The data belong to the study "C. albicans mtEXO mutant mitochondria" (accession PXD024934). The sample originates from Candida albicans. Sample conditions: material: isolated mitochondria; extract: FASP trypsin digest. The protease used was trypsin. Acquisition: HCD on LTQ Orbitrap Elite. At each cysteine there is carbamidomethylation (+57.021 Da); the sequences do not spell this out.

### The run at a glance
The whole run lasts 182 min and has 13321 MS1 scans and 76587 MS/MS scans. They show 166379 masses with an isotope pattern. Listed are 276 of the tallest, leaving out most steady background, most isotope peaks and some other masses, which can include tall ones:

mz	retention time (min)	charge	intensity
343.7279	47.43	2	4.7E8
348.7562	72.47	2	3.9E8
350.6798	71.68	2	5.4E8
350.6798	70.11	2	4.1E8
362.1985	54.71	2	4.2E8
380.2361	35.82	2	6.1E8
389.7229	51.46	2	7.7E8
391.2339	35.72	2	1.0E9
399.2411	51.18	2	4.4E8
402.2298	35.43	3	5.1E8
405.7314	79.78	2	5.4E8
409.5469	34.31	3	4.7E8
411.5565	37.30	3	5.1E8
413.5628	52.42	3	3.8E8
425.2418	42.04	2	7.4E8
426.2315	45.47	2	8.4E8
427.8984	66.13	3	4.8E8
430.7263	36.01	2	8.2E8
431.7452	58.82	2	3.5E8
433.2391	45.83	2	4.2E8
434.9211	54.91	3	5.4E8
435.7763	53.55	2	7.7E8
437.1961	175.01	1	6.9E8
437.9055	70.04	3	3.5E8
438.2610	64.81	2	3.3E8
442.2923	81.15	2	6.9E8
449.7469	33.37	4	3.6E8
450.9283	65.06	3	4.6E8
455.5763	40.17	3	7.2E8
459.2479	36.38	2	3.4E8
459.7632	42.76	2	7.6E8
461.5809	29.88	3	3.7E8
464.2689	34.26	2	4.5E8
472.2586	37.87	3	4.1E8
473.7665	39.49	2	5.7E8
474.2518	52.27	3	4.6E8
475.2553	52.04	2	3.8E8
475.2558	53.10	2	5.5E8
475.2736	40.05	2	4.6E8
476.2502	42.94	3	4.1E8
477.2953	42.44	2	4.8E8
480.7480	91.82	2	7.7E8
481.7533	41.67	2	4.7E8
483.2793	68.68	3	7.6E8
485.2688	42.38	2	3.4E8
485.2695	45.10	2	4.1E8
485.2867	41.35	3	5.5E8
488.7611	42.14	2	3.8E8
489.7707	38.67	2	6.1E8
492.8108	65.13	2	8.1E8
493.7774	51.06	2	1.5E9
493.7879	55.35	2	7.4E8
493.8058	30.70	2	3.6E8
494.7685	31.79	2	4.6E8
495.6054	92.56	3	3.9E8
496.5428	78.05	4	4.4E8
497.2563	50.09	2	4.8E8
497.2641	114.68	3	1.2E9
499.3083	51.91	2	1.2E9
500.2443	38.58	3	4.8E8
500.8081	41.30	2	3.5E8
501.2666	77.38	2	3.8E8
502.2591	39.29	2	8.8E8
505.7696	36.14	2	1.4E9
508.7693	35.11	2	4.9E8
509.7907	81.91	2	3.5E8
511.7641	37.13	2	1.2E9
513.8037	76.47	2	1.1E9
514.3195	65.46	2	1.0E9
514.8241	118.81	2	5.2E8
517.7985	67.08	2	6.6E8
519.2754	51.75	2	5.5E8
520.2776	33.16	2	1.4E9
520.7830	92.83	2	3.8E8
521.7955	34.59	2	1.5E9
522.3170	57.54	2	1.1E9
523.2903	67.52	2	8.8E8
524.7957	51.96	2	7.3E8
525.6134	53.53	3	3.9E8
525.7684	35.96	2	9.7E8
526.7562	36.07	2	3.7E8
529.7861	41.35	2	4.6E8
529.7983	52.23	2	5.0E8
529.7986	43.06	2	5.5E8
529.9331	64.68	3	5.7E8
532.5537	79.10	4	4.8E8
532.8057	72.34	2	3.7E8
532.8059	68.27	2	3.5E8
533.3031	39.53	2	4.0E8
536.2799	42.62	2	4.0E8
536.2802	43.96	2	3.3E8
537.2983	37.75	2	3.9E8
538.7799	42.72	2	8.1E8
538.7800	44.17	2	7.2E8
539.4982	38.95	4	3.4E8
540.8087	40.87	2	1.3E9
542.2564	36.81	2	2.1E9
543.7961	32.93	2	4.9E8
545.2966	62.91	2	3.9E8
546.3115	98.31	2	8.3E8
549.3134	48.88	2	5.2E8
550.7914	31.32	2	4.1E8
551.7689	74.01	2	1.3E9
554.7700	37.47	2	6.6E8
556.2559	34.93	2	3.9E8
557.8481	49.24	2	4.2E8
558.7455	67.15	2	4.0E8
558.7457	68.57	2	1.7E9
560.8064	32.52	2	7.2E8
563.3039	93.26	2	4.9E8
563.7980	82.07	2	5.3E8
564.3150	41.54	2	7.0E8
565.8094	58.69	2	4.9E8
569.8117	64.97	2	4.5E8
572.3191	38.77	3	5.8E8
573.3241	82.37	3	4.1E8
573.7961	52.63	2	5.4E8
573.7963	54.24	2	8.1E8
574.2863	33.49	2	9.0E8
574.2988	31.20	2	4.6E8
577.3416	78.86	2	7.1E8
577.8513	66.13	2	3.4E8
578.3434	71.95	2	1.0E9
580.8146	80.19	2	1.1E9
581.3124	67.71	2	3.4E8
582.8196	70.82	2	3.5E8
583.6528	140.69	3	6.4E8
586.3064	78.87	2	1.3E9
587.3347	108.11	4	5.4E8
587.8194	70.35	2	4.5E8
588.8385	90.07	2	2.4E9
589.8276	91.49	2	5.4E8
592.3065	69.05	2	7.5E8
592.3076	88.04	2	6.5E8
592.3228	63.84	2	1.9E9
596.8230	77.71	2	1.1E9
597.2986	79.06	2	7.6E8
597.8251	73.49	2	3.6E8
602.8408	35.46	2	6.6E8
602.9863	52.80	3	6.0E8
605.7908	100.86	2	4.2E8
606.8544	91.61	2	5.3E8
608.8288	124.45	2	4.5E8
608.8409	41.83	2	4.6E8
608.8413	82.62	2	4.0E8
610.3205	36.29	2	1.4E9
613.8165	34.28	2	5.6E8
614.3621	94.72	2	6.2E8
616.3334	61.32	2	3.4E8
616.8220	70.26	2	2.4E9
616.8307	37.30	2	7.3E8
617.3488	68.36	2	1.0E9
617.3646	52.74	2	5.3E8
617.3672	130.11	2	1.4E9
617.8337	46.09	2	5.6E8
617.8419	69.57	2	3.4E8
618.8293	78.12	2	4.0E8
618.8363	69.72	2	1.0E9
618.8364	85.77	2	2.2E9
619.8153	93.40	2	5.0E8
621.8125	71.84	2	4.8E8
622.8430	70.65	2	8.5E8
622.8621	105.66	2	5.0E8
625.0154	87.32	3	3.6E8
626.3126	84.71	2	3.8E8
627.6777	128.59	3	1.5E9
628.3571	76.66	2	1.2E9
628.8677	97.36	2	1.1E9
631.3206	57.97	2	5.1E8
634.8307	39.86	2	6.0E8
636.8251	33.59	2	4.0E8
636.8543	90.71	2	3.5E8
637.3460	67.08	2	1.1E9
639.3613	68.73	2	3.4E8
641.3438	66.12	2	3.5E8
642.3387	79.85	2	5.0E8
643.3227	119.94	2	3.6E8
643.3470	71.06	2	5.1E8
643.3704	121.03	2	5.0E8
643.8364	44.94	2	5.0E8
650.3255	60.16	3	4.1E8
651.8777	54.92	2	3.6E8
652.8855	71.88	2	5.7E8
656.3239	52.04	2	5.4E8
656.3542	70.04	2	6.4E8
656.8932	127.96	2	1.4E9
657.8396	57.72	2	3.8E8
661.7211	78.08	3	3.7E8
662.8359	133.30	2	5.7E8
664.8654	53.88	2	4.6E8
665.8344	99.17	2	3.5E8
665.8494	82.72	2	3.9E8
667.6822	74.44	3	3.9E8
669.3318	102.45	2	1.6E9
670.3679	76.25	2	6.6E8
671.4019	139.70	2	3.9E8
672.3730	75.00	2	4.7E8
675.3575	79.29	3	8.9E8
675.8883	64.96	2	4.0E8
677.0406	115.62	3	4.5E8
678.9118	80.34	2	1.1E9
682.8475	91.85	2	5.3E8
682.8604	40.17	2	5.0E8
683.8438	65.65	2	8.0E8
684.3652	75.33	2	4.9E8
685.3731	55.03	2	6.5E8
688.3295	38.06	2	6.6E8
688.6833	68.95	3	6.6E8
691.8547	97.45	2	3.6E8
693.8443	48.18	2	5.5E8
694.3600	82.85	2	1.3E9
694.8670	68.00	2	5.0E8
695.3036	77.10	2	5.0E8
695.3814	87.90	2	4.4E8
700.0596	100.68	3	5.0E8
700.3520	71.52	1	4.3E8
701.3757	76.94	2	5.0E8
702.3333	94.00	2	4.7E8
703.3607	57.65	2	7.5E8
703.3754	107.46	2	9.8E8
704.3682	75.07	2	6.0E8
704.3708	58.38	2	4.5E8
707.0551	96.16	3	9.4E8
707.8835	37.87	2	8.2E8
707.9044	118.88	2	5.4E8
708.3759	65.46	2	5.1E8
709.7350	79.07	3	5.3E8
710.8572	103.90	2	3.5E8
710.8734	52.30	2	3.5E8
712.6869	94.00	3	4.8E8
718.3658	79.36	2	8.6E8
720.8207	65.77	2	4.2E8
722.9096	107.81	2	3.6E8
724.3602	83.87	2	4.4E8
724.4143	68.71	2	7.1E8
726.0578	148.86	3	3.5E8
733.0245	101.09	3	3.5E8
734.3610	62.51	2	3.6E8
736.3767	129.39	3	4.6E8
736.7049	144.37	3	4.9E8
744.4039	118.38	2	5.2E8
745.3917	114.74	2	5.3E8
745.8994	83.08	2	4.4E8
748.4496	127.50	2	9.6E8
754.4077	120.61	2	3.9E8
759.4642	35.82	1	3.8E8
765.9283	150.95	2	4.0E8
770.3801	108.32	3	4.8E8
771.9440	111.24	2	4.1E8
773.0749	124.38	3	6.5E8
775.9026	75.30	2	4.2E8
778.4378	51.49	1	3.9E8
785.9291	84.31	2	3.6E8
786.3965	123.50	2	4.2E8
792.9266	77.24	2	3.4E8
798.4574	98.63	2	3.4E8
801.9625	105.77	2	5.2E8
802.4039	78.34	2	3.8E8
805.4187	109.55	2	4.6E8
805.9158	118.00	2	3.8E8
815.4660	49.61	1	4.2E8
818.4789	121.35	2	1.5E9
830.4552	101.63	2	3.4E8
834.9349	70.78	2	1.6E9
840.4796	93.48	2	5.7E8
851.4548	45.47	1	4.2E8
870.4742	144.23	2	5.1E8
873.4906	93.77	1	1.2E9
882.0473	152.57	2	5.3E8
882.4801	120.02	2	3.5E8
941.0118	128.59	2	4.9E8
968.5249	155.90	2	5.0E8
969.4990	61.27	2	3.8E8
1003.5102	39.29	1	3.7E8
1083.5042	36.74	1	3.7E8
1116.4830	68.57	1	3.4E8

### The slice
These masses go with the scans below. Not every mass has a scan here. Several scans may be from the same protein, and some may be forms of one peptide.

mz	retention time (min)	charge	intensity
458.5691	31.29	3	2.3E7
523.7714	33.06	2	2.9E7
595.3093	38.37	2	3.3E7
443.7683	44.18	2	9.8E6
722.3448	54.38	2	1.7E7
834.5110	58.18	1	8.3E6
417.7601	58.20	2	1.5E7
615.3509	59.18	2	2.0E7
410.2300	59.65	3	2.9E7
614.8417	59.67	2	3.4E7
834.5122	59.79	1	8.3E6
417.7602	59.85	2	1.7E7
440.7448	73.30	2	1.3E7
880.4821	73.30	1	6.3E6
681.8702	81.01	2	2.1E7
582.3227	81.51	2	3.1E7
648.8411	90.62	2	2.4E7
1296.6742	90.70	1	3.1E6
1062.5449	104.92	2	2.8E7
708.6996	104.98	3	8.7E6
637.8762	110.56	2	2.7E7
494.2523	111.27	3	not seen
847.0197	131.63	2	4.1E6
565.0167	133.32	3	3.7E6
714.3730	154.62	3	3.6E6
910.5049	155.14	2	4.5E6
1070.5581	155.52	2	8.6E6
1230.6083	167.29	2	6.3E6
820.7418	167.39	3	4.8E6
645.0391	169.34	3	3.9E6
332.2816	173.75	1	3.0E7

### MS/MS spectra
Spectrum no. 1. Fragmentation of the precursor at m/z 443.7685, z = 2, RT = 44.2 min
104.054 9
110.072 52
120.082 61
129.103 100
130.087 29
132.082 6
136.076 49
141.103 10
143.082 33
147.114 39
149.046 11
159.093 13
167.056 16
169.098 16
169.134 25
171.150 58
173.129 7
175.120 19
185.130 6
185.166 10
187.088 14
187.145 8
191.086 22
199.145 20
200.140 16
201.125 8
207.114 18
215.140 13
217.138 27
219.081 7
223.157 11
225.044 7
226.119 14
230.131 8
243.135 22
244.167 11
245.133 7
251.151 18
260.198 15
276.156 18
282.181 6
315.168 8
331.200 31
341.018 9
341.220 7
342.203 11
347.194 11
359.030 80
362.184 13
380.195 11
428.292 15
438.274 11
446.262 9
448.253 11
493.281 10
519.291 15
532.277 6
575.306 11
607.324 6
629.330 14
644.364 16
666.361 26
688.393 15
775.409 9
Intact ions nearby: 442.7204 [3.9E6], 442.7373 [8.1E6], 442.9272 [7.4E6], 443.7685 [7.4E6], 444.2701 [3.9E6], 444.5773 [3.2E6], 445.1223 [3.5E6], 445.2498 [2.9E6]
Fragment annotation: y2 +KE at 276.156; y3 +A at 347.194; y4 +V at 446.262; y5 +E at 575.306; y6 +I at 688.393; b2 +VV at 199.145; a2 at 171.150
Interpretation: VVIEVAKE (prob. 0.90)

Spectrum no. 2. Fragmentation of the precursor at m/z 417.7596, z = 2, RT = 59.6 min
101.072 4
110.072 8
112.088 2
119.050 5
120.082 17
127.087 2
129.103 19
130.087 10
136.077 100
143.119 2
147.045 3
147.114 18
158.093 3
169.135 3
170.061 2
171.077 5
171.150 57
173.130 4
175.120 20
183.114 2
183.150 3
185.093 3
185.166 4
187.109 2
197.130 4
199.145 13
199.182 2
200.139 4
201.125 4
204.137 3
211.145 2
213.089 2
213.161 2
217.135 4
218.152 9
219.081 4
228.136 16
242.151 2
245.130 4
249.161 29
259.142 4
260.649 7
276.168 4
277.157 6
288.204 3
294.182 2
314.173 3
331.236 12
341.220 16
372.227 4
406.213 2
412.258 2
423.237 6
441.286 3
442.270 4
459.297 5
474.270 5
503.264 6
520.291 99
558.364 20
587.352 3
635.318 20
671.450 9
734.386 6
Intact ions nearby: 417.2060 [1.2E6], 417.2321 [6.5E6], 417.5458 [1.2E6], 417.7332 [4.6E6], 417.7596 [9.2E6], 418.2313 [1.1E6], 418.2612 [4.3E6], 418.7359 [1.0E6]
Fragment annotation: y1 +K at 147.114; y2 +A at 218.152; y3 +L at 331.236; y4 +Q at 459.297; y5 +V at 558.364; y6 +L at 671.450; b2 +YL at 277.157; y1-H2O at 129.103; y1-NH3 at 130.087; y2-H2O at 200.139; y2-NH3 at 201.125; y4-H2O at 441.286; y4-NH3 at 442.270; a2 at 249.161; internal LVQ at 341.220; internal VQLA at 412.258; immonium Q at 101.072; immonium Y at 136.077
Interpretation: YLVQLAK (prob. 0.99)

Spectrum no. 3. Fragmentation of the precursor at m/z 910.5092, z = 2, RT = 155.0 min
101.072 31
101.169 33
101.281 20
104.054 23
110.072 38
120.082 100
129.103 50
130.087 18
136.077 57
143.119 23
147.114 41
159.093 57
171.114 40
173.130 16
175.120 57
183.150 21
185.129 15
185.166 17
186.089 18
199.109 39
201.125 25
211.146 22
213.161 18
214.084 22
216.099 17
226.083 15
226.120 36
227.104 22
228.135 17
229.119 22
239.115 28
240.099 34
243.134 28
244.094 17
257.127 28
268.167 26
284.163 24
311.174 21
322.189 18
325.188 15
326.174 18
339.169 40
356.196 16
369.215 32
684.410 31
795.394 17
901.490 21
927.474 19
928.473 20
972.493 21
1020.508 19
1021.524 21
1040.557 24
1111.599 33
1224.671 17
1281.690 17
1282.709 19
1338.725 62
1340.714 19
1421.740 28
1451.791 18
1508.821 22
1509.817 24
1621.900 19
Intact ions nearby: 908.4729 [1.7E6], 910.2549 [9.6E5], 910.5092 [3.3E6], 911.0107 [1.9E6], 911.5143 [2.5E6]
Fragment annotation: y1 +R at 175.120; y8 at 927.474; y9 +L at 1040.557; y10 +A at 1111.599; y11 +L at 1224.671; y12 +G at 1281.690; y13 +G at 1338.725; y14 +L at 1451.791; y15 +G at 1508.821; y16 +L at 1621.900; b2 +TP at 199.109; b4 +LG at 369.215; a2 at 171.114; parent-H2O²⁺ at 901.490; internal GLG at 228.135; internal PLG at 268.167; immonium F at 120.082; immonium Y at 136.077; y8 M+1 at 928.473; y15 M+1 at 1509.817
Interpretation: TPLGLGGLALFNTGLYGR (prob. 0.99)

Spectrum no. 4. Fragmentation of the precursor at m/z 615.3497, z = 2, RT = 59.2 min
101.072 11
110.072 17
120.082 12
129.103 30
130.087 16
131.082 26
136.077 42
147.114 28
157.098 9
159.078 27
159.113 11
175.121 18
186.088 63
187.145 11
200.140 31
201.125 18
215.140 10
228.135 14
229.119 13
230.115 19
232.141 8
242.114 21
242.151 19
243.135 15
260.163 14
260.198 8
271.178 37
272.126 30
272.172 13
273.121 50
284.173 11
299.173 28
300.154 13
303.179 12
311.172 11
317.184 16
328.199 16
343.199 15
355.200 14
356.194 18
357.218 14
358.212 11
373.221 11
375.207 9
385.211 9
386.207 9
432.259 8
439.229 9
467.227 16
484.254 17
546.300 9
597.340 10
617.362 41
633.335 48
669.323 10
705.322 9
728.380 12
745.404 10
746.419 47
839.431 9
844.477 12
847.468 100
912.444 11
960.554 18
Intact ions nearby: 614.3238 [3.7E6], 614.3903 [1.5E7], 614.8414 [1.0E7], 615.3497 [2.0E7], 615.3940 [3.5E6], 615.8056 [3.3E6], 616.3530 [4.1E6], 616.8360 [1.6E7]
Fragment annotation: y1 +K at 147.114; y2 +H at 284.173; y6 at 745.404; y7 +V at 844.477; b2 +VG at 157.098; b3 +D at 272.126; b4 +L at 385.211; y1-NH3 at 130.087; y6-NH3 at 728.380; a2 at 129.103; a4 at 357.218; immonium Q at 101.072; immonium H at 110.072; immonium Y at 136.077
Interpretation: VGDLVQGIYHK picked at isotope +1 (prob. 0.65)

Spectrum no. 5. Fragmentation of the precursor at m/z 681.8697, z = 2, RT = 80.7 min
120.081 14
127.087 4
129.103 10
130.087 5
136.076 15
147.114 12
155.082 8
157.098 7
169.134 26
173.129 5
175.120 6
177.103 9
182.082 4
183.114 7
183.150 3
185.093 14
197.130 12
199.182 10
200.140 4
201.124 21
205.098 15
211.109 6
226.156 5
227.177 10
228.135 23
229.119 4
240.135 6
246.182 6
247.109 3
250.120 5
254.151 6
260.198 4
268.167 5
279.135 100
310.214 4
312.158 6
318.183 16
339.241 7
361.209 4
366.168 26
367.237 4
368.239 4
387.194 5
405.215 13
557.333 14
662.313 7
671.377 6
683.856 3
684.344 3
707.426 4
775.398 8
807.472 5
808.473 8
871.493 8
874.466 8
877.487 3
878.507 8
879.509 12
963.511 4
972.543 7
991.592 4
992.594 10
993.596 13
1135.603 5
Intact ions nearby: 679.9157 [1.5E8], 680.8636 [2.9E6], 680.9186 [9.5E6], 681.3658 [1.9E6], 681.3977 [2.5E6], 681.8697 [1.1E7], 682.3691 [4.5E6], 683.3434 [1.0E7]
Fragment annotation: y1 +K at 147.114; y2 +V at 246.182; y3 +D at 361.209; y5 +PV at 557.333; y6 +N at 671.377; y8 +SL at 871.493; y9 +T at 972.543; y10 +Y at 1135.603; b2 +IN at 228.135; y1-H2O at 129.103; y1-NH3 at 130.087; b2-NH3 at 211.109; a2 at 200.140; immonium Y at 136.076
Interpretation: INYTSLNPVDVK (prob. 0.99)

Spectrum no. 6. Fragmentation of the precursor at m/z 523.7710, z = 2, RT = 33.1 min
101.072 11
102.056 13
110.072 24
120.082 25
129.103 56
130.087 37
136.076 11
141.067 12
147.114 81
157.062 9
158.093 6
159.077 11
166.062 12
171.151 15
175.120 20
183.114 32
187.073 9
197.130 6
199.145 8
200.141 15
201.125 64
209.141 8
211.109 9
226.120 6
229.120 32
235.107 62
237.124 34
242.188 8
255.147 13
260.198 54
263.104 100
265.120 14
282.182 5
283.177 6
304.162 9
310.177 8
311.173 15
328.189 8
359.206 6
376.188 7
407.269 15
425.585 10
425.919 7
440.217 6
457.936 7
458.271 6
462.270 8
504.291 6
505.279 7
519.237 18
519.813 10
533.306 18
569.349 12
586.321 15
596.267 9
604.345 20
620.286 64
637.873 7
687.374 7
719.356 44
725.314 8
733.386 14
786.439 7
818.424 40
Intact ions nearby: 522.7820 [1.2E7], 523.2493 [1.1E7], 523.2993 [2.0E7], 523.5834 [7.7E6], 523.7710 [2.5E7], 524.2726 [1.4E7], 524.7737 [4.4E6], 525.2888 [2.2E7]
Fragment annotation: y1 +R at 175.120; y3 +SP at 359.206; y4 +C at 519.237; y5 +T at 620.286; y6 +V at 719.356; y7 +V at 818.424; b2 +EV at 229.120; b3 +V at 328.189; y1-NH3 at 158.093; y2-NH3 at 255.147; b2-H2O at 211.109; b3-H2O at 310.177; a1 at 102.056; a2 at 201.125
Interpretation: EVVVTCSPR (prob. 0.99)

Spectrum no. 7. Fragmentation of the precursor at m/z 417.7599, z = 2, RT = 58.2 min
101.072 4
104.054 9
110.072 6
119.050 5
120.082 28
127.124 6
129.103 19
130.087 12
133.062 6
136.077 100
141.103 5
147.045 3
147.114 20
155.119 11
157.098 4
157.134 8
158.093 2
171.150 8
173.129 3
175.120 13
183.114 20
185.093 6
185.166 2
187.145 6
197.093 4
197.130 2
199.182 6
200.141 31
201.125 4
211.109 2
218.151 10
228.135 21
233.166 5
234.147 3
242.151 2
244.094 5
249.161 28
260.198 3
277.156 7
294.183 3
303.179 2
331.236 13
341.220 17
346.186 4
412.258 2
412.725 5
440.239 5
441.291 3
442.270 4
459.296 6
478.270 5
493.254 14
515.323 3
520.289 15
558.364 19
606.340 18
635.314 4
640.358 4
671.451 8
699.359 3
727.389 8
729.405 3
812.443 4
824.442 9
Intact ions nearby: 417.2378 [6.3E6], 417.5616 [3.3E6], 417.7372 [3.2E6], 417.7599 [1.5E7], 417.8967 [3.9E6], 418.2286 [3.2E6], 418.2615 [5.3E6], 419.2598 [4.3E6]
The same precursor as scan 2. Shared peaks include that scan's b2, y1, y2, y3, y4, y5 and y6.
Fragment annotation: y1 +K at 147.114; y2 +A at 218.151; y3 +L at 331.236; y4 +Q at 459.296; y5 +V at 558.364; y6 +L at 671.451; b2 +YL at 277.156; y1-H2O at 129.103; y1-NH3 at 130.087; y2-H2O at 200.141; y2-NH3 at 201.125; y4-NH3 at 442.270; a2 at 249.161; internal LVQ at 341.220; internal VQLA at 412.258; immonium Q at 101.072; immonium Y at 136.077
Interpretation: YLVQLAK (prob. 0.99)

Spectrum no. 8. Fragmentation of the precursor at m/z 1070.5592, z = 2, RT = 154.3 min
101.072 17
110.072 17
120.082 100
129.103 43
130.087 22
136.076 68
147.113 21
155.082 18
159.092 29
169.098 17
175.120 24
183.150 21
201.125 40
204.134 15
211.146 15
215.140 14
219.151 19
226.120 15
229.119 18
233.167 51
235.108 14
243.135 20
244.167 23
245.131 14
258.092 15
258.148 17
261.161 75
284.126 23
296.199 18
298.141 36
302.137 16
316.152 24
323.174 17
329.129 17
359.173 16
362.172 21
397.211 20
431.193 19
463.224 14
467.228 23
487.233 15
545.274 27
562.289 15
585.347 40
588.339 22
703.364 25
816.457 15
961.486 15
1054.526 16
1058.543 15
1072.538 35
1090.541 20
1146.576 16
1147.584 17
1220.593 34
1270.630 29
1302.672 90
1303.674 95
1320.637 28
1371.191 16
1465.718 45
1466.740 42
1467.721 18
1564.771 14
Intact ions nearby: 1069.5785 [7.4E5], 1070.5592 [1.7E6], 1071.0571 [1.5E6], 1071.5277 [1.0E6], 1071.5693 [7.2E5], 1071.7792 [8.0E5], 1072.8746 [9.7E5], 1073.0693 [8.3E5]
Fragment annotation: y1 +K at 147.113; y5 at 588.339; y6 +D at 703.364; y7 +L at 816.457; y9 +NQ at 1058.543; y11 +PF at 1302.672; b2 +IF at 261.161; b5 +VDS at 562.289; y1-H2O at 129.103; y1-NH3 at 130.087; y2-H2O at 258.148; a2 at 233.167; internal VDS-H2O at 284.126; internal DSI-H2O at 298.141; internal VDS at 302.137; internal DSI at 316.152; internal PFN at 359.173; internal FVD at 362.172; internal PFNQ at 487.233; immonium Q at 101.072; immonium F at 120.082; immonium Y at 136.076; y11 M+1 at 1303.674
Interpretation: IFVDSIYPFNQLDQAIEK (prob. 0.99)

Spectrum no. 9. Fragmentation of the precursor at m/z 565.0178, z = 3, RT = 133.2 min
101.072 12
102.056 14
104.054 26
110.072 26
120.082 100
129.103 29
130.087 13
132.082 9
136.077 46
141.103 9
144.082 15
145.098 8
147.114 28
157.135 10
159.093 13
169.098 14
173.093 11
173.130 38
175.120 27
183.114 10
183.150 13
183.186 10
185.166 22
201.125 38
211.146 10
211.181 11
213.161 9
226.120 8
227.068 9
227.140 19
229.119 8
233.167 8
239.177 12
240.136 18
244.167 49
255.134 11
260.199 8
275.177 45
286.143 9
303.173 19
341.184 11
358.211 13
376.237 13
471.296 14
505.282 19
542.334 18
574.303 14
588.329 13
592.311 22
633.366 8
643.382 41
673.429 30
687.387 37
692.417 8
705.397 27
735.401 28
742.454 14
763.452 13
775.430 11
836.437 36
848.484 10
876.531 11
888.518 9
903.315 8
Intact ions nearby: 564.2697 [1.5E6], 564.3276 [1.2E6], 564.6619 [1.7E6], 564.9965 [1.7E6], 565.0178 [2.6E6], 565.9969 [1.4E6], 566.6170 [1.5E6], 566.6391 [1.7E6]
Fragment annotation: y1 +K at 147.114; y2 +L at 260.199; y7 at 673.429; b2 +LS at 201.125; y1-H2O at 129.103; y1-NH3 at 130.087; b2-H2O at 183.114; a2 at 173.130
Interpretation: LSVSPIPAAALGGSLVLK (prob. 0.60)

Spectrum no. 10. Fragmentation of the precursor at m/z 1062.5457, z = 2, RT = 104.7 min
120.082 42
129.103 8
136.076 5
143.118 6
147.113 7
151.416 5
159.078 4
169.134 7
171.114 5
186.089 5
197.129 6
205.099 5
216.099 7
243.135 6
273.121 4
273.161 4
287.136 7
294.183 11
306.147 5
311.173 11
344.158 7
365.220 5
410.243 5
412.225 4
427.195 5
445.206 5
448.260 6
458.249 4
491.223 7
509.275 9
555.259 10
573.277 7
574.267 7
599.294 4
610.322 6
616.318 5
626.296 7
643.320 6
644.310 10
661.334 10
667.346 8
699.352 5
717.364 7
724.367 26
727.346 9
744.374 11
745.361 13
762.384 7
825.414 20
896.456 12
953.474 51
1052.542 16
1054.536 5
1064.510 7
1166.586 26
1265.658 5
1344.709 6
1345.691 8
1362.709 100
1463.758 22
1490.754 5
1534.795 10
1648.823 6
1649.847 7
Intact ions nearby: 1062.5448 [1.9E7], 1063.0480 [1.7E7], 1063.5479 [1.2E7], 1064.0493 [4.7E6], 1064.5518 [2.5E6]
Fragment annotation: y1 +K at 147.113; y2 +F at 294.183; y3 +A at 365.220; y5 +GS at 509.275; y6 +T at 610.322; y7 +G at 667.346; y8 +G at 724.367; y9 +T at 825.414; y10 +A at 896.456; y11 +G at 953.474; y12 +V at 1052.542; y13 +N at 1166.586; y14 +V at 1265.658; y15 +P at 1362.709; y16 +T at 1463.758; y17 +A at 1534.795; b2 +GL at 171.114; b7 at 661.334; b8 +T at 762.384; y1-H2O at 129.103; y15-H2O at 1344.709; y15-NH3 at 1345.691; b7-H2O at 643.320; b7-NH3 at 644.310; b8-H2O at 744.374; b8-NH3 at 745.361; b11-H2O at 1054.536; a2 at 143.118; internal GT at 159.078; internal PV-CO at 169.134; internal NA at 186.089; internal PV at 197.129; internal FG at 205.099; internal TN at 216.099; internal GTN at 273.121; internal TNA at 287.136; internal FGT at 306.147; internal PVN at 311.173; internal GTNA at 344.158; internal PVNV at 410.243; immonium F at 120.082
Interpretation: GLFGTNATPVNVGATGGTGSAFK (prob. 0.99)

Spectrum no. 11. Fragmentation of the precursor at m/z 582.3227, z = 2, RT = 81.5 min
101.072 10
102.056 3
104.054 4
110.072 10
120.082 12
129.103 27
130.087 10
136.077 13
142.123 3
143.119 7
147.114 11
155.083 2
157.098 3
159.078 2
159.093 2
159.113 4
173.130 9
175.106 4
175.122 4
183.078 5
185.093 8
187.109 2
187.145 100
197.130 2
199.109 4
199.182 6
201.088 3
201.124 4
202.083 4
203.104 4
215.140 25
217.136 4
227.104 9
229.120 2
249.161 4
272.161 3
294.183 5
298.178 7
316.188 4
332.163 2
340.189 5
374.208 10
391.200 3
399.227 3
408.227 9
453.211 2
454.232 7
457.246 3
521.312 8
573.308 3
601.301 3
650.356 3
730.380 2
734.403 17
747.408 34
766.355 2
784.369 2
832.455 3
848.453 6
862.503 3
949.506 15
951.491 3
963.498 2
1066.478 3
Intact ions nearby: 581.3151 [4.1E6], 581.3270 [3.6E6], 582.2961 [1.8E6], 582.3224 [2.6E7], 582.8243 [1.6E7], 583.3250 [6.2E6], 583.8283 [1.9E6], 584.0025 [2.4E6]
Fragment annotation: y1 +K at 147.114; y2 +F at 294.183; y3 +N at 408.227; y4 +L at 521.312; y5 +E at 650.356; y6 +P at 747.408; y6²⁺ at 374.208; y7 +T at 848.453; y8 +T at 949.506; b2 +TL at 215.140; b3 +T at 316.188; y1-H2O at 129.103; y1-NH3 at 130.087; y3-NH3 at 391.200; y6-NH3 at 730.380; b2-H2O at 197.130; b3-H2O at 298.178; b4-H2O at 399.227; a2 at 187.145; internal TT-H2O at 185.093; internal TP at 199.109; internal TT at 203.104; internal PE at 227.104; internal PEL at 340.189; internal PELN at 454.232; internal PELNF at 601.301; immonium E at 102.056; immonium F at 120.082
Interpretation: TLTTPELNFK (prob. 0.99)

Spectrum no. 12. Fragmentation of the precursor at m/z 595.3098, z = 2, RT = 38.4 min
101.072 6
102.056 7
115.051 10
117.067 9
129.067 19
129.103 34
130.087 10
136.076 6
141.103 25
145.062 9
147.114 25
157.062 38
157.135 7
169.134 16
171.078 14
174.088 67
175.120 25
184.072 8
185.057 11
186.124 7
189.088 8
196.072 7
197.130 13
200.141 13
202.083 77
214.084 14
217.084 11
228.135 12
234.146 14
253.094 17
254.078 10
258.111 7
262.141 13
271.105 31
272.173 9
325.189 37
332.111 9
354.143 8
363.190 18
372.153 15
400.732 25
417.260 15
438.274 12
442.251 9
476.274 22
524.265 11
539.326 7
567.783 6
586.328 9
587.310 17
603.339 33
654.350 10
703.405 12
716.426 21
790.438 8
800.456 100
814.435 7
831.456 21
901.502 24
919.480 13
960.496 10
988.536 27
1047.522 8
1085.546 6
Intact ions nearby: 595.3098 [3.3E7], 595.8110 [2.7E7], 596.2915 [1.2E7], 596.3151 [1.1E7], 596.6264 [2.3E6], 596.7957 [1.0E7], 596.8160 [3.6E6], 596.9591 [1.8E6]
Fragment annotation: y1 +K at 147.114; y2 +D at 262.141; y3 +T at 363.190; y4 +L at 476.274; y6 +VQ at 703.405; y7 +P at 800.456; y7²⁺ at 400.732; y8 +T at 901.502; y9 +S at 988.536; b2 +NS at 202.083; y1-H2O at 129.103; y1-NH3 at 130.087; y5-H2O at 586.328; y5-NH3 at 587.310; y8-H2O²⁺ at 442.251; b2-H2O at 184.072; b2-NH3 at 185.057; b3-H2O at 271.105; b4-H2O at 372.153; a2 at 174.088; internal PV-CO at 169.134; internal ST-H2O at 171.078; internal ST at 189.088; internal PV at 197.130; internal VQ-CO at 200.141; internal TD at 217.084; internal VQ at 228.135; internal PVQ at 325.189; internal PVQL at 438.274; internal PVQLT at 539.326; internal PVQLTD at 654.350; immonium Q at 101.072
Interpretation: NSSTPVQLTDK (prob. 0.99)

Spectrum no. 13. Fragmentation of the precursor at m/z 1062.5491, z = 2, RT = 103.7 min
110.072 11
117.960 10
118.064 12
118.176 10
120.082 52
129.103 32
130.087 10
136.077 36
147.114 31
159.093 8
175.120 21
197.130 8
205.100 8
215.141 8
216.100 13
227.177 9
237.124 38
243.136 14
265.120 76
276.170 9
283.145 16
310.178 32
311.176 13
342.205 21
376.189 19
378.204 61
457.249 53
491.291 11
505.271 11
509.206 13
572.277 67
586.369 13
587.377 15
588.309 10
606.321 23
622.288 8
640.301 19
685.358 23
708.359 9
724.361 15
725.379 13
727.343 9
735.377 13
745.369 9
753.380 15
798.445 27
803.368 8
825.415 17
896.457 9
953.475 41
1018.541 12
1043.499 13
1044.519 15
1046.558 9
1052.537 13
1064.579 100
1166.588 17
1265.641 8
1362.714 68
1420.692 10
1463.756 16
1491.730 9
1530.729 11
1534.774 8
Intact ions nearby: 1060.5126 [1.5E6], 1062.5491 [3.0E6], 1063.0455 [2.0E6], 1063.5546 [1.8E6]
The same precursor as scan 10. Recurring here: that scan's y10, y11, y12, y13, y14, y15, y16 and y17.
Fragment annotation: y1 +K at 147.114; y8 at 724.361; y9 +T at 825.415; y10 +A at 896.457; y11 +G at 953.475; y12 +V at 1052.537; y13 +N at 1166.588; y14 +V at 1265.641; y15 +P at 1362.714; y16 +T at 1463.756; y17 +A at 1534.774; y1-H2O at 129.103; y1-NH3 at 130.087; b6-H2O at 572.277; b8-NH3 at 745.369; internal TGG at 216.100; internal PVN at 311.176; immonium F at 120.082
Interpretation: GLFGTNATPVNVGATGGTGSAFK (prob. 0.99)

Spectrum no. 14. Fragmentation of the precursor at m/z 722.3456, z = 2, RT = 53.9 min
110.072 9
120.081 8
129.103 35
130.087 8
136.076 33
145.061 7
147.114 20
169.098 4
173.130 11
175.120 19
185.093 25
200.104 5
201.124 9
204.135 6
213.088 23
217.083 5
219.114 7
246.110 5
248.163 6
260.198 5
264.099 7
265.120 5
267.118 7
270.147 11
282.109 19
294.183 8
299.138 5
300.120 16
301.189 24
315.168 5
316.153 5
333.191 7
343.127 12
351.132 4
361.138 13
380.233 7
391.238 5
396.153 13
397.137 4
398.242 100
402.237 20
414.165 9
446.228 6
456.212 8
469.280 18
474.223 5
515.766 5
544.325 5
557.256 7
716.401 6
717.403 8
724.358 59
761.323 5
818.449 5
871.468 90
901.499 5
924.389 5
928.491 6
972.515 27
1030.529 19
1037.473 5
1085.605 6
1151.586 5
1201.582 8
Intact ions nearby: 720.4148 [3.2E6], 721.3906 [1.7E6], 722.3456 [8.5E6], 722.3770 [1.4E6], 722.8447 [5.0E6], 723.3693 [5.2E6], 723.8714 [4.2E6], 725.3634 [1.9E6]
Fragment annotation: y1 +K at 147.114; y2 +G at 204.135; y3 +P at 301.189; y4 +P at 398.242; y5 +A at 469.280; y8 +SYV at 818.449; y10 +PD at 1030.529; y10²⁺ at 515.766; b2 +DP at 213.088; b3 +S at 300.120; b4 +N at 414.165; y1-H2O at 129.103; y1-NH3 at 130.087; y4-H2O at 380.233; b3-H2O at 282.109; b4-H2O at 396.153; b4-NH3 at 397.137; a2 at 185.093; internal AP at 169.098; internal PSN at 299.138; immonium Y at 136.076
Interpretation: DPSNPDSYVAPPGK (prob. 0.99)

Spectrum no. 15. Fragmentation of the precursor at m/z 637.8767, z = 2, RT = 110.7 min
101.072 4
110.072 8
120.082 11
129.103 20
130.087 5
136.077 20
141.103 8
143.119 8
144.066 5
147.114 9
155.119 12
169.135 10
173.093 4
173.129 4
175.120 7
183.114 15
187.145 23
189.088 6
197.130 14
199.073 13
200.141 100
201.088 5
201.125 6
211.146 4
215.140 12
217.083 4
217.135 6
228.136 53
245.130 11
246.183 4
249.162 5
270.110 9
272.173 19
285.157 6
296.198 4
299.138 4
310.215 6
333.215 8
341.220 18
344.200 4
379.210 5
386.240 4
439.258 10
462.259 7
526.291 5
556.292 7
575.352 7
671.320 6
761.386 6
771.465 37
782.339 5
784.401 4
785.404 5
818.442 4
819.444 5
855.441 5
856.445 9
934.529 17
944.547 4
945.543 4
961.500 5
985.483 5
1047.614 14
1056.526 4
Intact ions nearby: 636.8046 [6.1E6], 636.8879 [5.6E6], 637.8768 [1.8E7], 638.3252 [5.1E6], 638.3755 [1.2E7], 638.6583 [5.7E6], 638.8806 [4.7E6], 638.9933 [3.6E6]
Fragment annotation: y1 +K at 147.114; y2 +V at 246.183; y3 +S at 333.215; y4 +E at 462.259; y7 +PVL at 771.465; y7²⁺ at 386.240; y8 +Y at 934.529; y9 +L at 1047.614; b2 +NI at 228.136; b3 +L at 341.220; y1-H2O at 129.103; y1-NH3 at 130.087; a2 at 200.141; internal PV-CO at 169.135; internal PV at 197.130; internal PVL at 310.215; internal PVLE at 439.258; internal PVLES at 526.291; immonium Y at 136.077
Interpretation: NILYPVLESVK (prob. 0.99)
Likely also present: DTAEAIDFFSR (2+), giving y1 at 175.120; b2 at 217.083; y4 at 556.292; y5 at 671.320; y6 at 784.401; y7 at 855.441

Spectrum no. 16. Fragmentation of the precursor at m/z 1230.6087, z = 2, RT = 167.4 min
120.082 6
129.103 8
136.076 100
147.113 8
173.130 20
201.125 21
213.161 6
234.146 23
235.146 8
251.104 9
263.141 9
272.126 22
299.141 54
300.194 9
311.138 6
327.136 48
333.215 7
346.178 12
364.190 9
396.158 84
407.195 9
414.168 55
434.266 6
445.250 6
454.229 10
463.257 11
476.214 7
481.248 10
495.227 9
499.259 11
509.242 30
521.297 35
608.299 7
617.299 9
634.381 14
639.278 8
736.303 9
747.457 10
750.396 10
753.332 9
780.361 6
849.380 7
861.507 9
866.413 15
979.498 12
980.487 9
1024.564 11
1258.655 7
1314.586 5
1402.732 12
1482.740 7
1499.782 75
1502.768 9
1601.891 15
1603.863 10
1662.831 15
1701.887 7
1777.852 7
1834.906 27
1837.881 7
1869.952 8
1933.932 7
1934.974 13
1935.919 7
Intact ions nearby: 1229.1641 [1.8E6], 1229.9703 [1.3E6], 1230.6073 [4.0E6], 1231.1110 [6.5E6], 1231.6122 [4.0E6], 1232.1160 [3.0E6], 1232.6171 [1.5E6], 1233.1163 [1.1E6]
Fragment annotation: y1 +K at 147.113; y2 +S at 234.146; y3 +V at 333.215; y4 +T at 434.266; y5 +S at 521.297; y6 +I at 634.381; y7 +L at 747.457; y8 +N at 861.507; y9 +Y at 1024.564; y13 at 1402.732; y14 +P at 1499.782; y14²⁺ at 750.396; y15 +Y at 1662.831; y17 +GD at 1834.906; b2 +YY at 327.136; b3 +S at 414.168; y1-H2O at 129.103; y14-NH3 at 1482.740; b3-H2O at 396.158; b4-H2O at 509.242; b7-H2O at 780.361; a2 at 299.141; internal SI-CO at 173.130; internal SI at 201.125; internal IV at 213.161; internal YS at 251.104; internal VGD at 272.126; internal SIV at 300.194; internal YSI-H2O at 346.178; internal YSI at 364.190; internal YSIV at 463.257; internal PGSSF at 476.214; internal PGSSFY at 639.278; immonium F at 120.082; immonium Y at 136.076
Interpretation: YYSIVGDYPGSSFYNLISTVSK (prob. 0.99)

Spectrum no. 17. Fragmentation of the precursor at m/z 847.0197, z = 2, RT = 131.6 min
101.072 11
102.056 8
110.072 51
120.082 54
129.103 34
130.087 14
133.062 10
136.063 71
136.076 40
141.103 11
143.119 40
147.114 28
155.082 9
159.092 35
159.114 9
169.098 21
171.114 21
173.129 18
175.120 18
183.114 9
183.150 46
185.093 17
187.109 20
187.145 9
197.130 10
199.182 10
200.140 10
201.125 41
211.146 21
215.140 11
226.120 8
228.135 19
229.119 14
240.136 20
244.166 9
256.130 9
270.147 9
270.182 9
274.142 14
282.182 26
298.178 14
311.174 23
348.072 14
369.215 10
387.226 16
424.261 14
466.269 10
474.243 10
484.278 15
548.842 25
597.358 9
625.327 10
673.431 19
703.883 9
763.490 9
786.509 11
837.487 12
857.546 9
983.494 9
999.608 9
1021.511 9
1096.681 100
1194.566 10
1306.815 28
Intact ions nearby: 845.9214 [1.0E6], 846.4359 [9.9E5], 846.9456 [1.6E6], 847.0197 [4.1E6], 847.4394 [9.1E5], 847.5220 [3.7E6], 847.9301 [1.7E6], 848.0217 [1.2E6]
Fragment annotation: y1 +K at 147.114; y7 at 673.431; y8 +L at 786.509; y9 +A at 857.546; y11 +AA at 999.608; y12 +P at 1096.681; y12²⁺ at 548.842; y14 +PI at 1306.815; b2 +LS at 201.125; b4 +VS at 387.226; b5 +P at 484.278; b6 +I at 597.358; y1-H2O at 129.103; y1-NH3 at 130.087; b2-H2O at 183.114; b3-H2O at 282.182; b4-H2O at 369.215; b5-H2O at 466.269; a2 at 173.129; internal LGG at 228.135; internal PAA at 240.136; internal SVS-H2O at 256.130; internal SVS at 274.142; internal SPI at 298.178; internal PAAA at 311.174
Interpretation: LSVSPIPAAALGGSLVLK (prob. 0.99)

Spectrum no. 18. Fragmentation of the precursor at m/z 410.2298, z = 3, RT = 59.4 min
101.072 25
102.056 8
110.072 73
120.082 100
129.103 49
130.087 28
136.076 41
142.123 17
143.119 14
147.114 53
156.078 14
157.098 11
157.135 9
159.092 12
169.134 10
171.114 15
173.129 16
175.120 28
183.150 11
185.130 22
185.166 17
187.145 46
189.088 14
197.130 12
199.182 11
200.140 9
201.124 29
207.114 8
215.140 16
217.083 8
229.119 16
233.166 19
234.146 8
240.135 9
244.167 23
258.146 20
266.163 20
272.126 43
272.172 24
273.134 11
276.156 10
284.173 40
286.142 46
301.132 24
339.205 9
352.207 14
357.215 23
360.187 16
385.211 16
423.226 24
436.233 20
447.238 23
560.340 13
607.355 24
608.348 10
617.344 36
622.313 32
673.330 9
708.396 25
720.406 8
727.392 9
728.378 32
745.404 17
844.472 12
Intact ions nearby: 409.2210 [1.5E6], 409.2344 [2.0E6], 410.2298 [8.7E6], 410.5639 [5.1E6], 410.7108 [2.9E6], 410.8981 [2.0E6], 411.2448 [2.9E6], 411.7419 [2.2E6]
Fragment annotation: y1 +K at 147.114; y2 +H at 284.173; y3 +Y at 447.238; y5 +GI at 617.344; y6 +Q at 745.404; y7 +V at 844.472; b2 +VG at 157.098; b3 +D at 272.126; b4 +L at 385.211; y1-NH3 at 130.087; y2-H2O at 266.163; y6-NH3 at 728.378; a2 at 129.103; a4 at 357.215; internal GDL at 286.142; immonium Q at 101.072; immonium H at 110.072; immonium Y at 136.076
Interpretation: VGDLVQGIYHK (prob. 0.99)

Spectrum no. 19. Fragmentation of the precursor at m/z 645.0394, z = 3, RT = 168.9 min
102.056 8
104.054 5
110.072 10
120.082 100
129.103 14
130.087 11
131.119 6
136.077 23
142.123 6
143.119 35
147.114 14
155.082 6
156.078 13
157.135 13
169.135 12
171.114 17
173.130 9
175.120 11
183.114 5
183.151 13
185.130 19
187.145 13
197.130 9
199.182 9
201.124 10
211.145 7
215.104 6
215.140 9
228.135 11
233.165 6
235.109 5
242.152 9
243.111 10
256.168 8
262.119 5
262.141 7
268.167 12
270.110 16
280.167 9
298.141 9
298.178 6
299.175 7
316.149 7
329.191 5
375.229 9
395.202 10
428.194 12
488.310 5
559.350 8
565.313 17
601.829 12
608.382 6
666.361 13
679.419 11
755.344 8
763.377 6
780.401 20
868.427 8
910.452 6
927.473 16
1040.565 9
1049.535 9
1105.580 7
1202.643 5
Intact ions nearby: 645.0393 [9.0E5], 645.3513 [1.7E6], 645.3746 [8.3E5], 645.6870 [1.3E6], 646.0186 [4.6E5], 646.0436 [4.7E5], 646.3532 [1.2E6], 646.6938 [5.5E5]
Against scan 3, the neutral mass is about 113.09 Da heavier. Recurring here: scan 3's y1, y8 and y9.
Fragment annotation: y1 +R at 175.120; y3 +YG at 395.202; y5 +GL at 565.313; y6 +T at 666.361; y7 +N at 780.401; y8 +F at 927.473; y9 +L at 1040.565; b2 +IT at 215.140; y7-NH3 at 763.377; y8-NH3 at 910.452; b2-H2O at 197.130; a2 at 187.145; internal GLG at 228.135; internal GLA at 242.152; internal PLG at 268.167; internal GGLA at 299.175; immonium F at 120.082; immonium Y at 136.077
Interpretation: ITPLGLGGLALFNTGLYGR (prob. 0.90)
Likely also present: VDTVFGLPGDFNLALLDK (3+), giving y1 at 147.114; b2 at 215.104; y2 at 262.141; y3 at 375.229; y4 at 488.310; y5 at 559.350; y11 at 1202.643

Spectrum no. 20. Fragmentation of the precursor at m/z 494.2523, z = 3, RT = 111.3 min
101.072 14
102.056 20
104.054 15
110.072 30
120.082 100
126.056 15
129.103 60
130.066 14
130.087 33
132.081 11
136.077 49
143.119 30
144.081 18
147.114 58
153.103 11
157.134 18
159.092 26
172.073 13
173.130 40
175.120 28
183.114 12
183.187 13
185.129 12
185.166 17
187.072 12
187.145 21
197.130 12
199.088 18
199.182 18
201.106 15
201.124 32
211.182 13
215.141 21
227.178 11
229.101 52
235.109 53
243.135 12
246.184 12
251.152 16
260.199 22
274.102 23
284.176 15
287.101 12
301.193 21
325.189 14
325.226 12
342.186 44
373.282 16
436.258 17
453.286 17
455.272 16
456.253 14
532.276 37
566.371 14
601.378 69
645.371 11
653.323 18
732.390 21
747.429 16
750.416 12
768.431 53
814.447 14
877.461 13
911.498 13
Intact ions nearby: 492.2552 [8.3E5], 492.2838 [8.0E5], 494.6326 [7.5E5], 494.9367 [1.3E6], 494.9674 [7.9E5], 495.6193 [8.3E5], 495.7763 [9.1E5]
Fragment annotation: y1 +K at 147.114; y2 +V at 246.184; y5 +GDN at 532.276; y7 +SI at 732.390; y1-H2O at 129.103; y1-NH3 at 130.087; a2 at 235.109; internal SGE at 274.102; internal GDN at 287.101; immonium E at 102.056; immonium F at 120.082
Interpretation: DFSGEVLSIGDNVK picked at isotope +1 (prob. 0.70)

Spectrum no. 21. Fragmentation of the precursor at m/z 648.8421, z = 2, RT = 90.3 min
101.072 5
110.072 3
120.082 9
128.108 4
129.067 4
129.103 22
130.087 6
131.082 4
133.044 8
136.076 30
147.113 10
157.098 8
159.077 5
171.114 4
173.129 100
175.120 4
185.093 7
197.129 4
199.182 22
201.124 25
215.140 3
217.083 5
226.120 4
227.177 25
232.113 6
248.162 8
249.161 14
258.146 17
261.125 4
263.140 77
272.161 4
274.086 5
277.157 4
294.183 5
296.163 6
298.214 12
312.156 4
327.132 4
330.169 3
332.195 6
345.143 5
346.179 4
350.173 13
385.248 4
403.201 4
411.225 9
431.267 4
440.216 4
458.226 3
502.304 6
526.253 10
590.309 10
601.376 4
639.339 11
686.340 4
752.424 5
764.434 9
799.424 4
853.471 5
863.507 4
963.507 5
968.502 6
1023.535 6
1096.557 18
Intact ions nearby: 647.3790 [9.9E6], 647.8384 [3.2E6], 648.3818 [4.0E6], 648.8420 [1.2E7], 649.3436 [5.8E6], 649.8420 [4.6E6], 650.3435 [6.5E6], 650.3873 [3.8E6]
Fragment annotation: y1 +K at 147.113; y2 +T at 248.162; y3 +Y at 411.225; y4 +D at 526.253; y5 +I at 639.339; y6 +I at 752.424; y7 +T at 853.471; y8 +D at 968.502; y10 +GA at 1096.557; b2 +SL at 201.124; b3 +G at 258.146; y1-H2O at 129.103; y1-NH3 at 130.087; a2 at 173.129; internal DTI-H2O at 312.156; internal DTI at 330.169; internal GADT at 345.143; immonium Y at 136.076
Interpretation: SLGADTIIDYTK (prob. 0.99)

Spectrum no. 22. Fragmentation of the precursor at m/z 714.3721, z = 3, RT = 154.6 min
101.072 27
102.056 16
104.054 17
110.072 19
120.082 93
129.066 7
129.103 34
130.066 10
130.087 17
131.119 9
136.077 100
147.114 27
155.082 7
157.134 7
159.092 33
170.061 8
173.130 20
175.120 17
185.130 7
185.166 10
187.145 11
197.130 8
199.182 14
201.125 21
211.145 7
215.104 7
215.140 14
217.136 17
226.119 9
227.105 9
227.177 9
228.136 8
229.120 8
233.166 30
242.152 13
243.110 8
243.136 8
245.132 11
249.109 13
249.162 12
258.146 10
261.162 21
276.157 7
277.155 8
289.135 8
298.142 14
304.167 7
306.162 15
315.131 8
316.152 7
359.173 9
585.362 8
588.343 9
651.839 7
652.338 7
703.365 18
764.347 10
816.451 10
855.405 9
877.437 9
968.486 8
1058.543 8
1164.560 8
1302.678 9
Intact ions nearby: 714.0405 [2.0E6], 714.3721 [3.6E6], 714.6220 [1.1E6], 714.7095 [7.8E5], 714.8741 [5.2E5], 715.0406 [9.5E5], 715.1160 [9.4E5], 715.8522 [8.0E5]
Fragment annotation: y1 +K at 147.114; y2 +E at 276.157; y5 +QAI at 588.343; y6 +D at 703.365; y7 +L at 816.451; y11 at 1302.678; y11²⁺ at 651.839; b2 +IF at 261.162; y1-H2O at 129.103; y1-NH3 at 130.087; y2-H2O at 258.146; a2 at 233.166; internal DSI-H2O at 298.142; internal DQA at 315.131; internal DSI at 316.152; internal PFN at 359.173; immonium Q at 101.072; immonium E at 102.056; immonium F at 120.082; immonium Y at 136.077; y11²⁺ M+1 at 652.338
Interpretation: IFVDSIYPFNQLDQAIEK picked at isotope +1 (prob. 0.90)

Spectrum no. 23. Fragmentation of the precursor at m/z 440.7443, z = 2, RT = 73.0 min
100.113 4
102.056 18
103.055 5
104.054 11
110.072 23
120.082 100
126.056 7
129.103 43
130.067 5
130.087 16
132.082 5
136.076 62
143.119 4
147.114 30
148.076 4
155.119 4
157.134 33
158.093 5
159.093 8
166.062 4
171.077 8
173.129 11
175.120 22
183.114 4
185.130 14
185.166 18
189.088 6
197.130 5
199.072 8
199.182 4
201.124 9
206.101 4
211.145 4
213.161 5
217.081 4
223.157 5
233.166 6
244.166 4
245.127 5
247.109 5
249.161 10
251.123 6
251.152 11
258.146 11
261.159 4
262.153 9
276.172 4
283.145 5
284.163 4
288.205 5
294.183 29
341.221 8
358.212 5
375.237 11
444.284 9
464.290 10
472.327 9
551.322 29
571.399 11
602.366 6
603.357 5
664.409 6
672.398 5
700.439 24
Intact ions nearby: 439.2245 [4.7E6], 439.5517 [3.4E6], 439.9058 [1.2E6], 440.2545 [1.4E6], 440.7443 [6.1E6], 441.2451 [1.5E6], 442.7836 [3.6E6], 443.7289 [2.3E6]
Fragment annotation: y1 +K at 147.114; y2 +F at 294.183; y4 +GI at 464.290; y5 +S at 551.322; y6 +I at 664.409; b2 +ES at 217.081; y1-H2O at 129.103; y1-NH3 at 130.087; y2-H2O at 276.172; b2-H2O at 199.072; a1 at 102.056; a2 at 189.088; internal ISG at 258.146; immonium F at 120.082
Interpretation: ESISGIFK (prob. 0.99)

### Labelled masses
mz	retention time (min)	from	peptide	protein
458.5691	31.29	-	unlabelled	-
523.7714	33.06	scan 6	EVVVTCSPR	YIM1
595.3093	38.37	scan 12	NSSTPVQLTDK	YIM1
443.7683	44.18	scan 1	VVIEVAKE	YIM1
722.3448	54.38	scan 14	DPSNPDSYVAPPGK	YIM1
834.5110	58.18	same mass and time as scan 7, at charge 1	YLVQLAK	YIM1
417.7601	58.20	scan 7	YLVQLAK	YIM1
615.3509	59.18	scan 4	VGDLVQGIYHK picked at isotope +1 (uncertain)	YIM1, if the peptide is right
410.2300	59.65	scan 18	VGDLVQGIYHK	YIM1
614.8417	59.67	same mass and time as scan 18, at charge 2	VGDLVQGIYHK	YIM1
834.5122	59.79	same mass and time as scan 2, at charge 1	YLVQLAK	YIM1
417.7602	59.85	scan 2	YLVQLAK	YIM1
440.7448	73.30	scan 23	ESISGIFK	Altered inheritance of mitochondria protein 19, mitochondrial (A0A1D8PTC9)
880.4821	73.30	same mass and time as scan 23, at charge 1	ESISGIFK	Altered inheritance of mitochondria protein 19, mitochondrial (A0A1D8PTC9)
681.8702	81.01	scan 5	INYTSLNPVDVK	YIM1
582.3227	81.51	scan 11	TLTTPELNFK	YIM1
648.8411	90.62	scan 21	SLGADTIIDYTK	YIM1
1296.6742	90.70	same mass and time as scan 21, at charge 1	SLGADTIIDYTK	YIM1
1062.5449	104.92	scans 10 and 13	GLFGTNATPVNVGATGGTGSAFK	Altered inheritance of mitochondria protein 19, mitochondrial (A0A1D8PTC9)
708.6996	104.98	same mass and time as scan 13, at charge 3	GLFGTNATPVNVGATGGTGSAFK	Altered inheritance of mitochondria protein 19, mitochondrial (A0A1D8PTC9)
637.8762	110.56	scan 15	NILYPVLESVK	YIM1
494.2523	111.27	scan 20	DFSGEVLSIGDNVK picked at isotope +1 (uncertain)	YIM1, if the peptide is right
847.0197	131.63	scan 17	LSVSPIPAAALGGSLVLK	Altered inheritance of mitochondria protein 19, mitochondrial (A0A1D8PTC9)
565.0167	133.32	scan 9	LSVSPIPAAALGGSLVLK (uncertain)	Altered inheritance of mitochondria protein 19, mitochondrial (A0A1D8PTC9), if the peptide is right
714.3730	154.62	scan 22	IFVDSIYPFNQLDQAIEK picked at isotope +1	YIM1
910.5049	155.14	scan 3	TPLGLGGLALFNTGLYGR	Altered inheritance of mitochondria protein 19, mitochondrial (A0A1D8PTC9)
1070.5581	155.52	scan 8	IFVDSIYPFNQLDQAIEK	YIM1
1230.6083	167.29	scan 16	YYSIVGDYPGSSFYNLISTVSK	YIM1
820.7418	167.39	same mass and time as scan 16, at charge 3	YYSIVGDYPGSSFYNLISTVSK	YIM1
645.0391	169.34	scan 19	ITPLGLGGLALFNTGLYGR	Altered inheritance of mitochondria protein 19, mitochondrial (A0A1D8PTC9)
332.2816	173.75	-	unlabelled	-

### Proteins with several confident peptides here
- Scans 1, 2, 5, 6, 7, 8, 11, 12, 14, 15, 16, 18, 21 and 22: 12 peptides of Yim1p (YIM1, Q5AHE9). These scans cover residues 2-11, 17-27, 34-47, 52-63, 103-113, 181-187, 193-201, 208-219, 222-232, 264-285, 328-345 and 355-362 of its 362 residues. Scans 4 and 20 may belong here too.
- Scans 3, 10, 13, 17, 19 and 23: 5 peptides of Altered inheritance of mitochondria protein 19, mitochondrial (CAALFM_CR06820WA, A0A1D8PTC9). These scans cover residues 40-80, 135-142 and 145-163 of its 174 residues. Scan 9 may belong here too.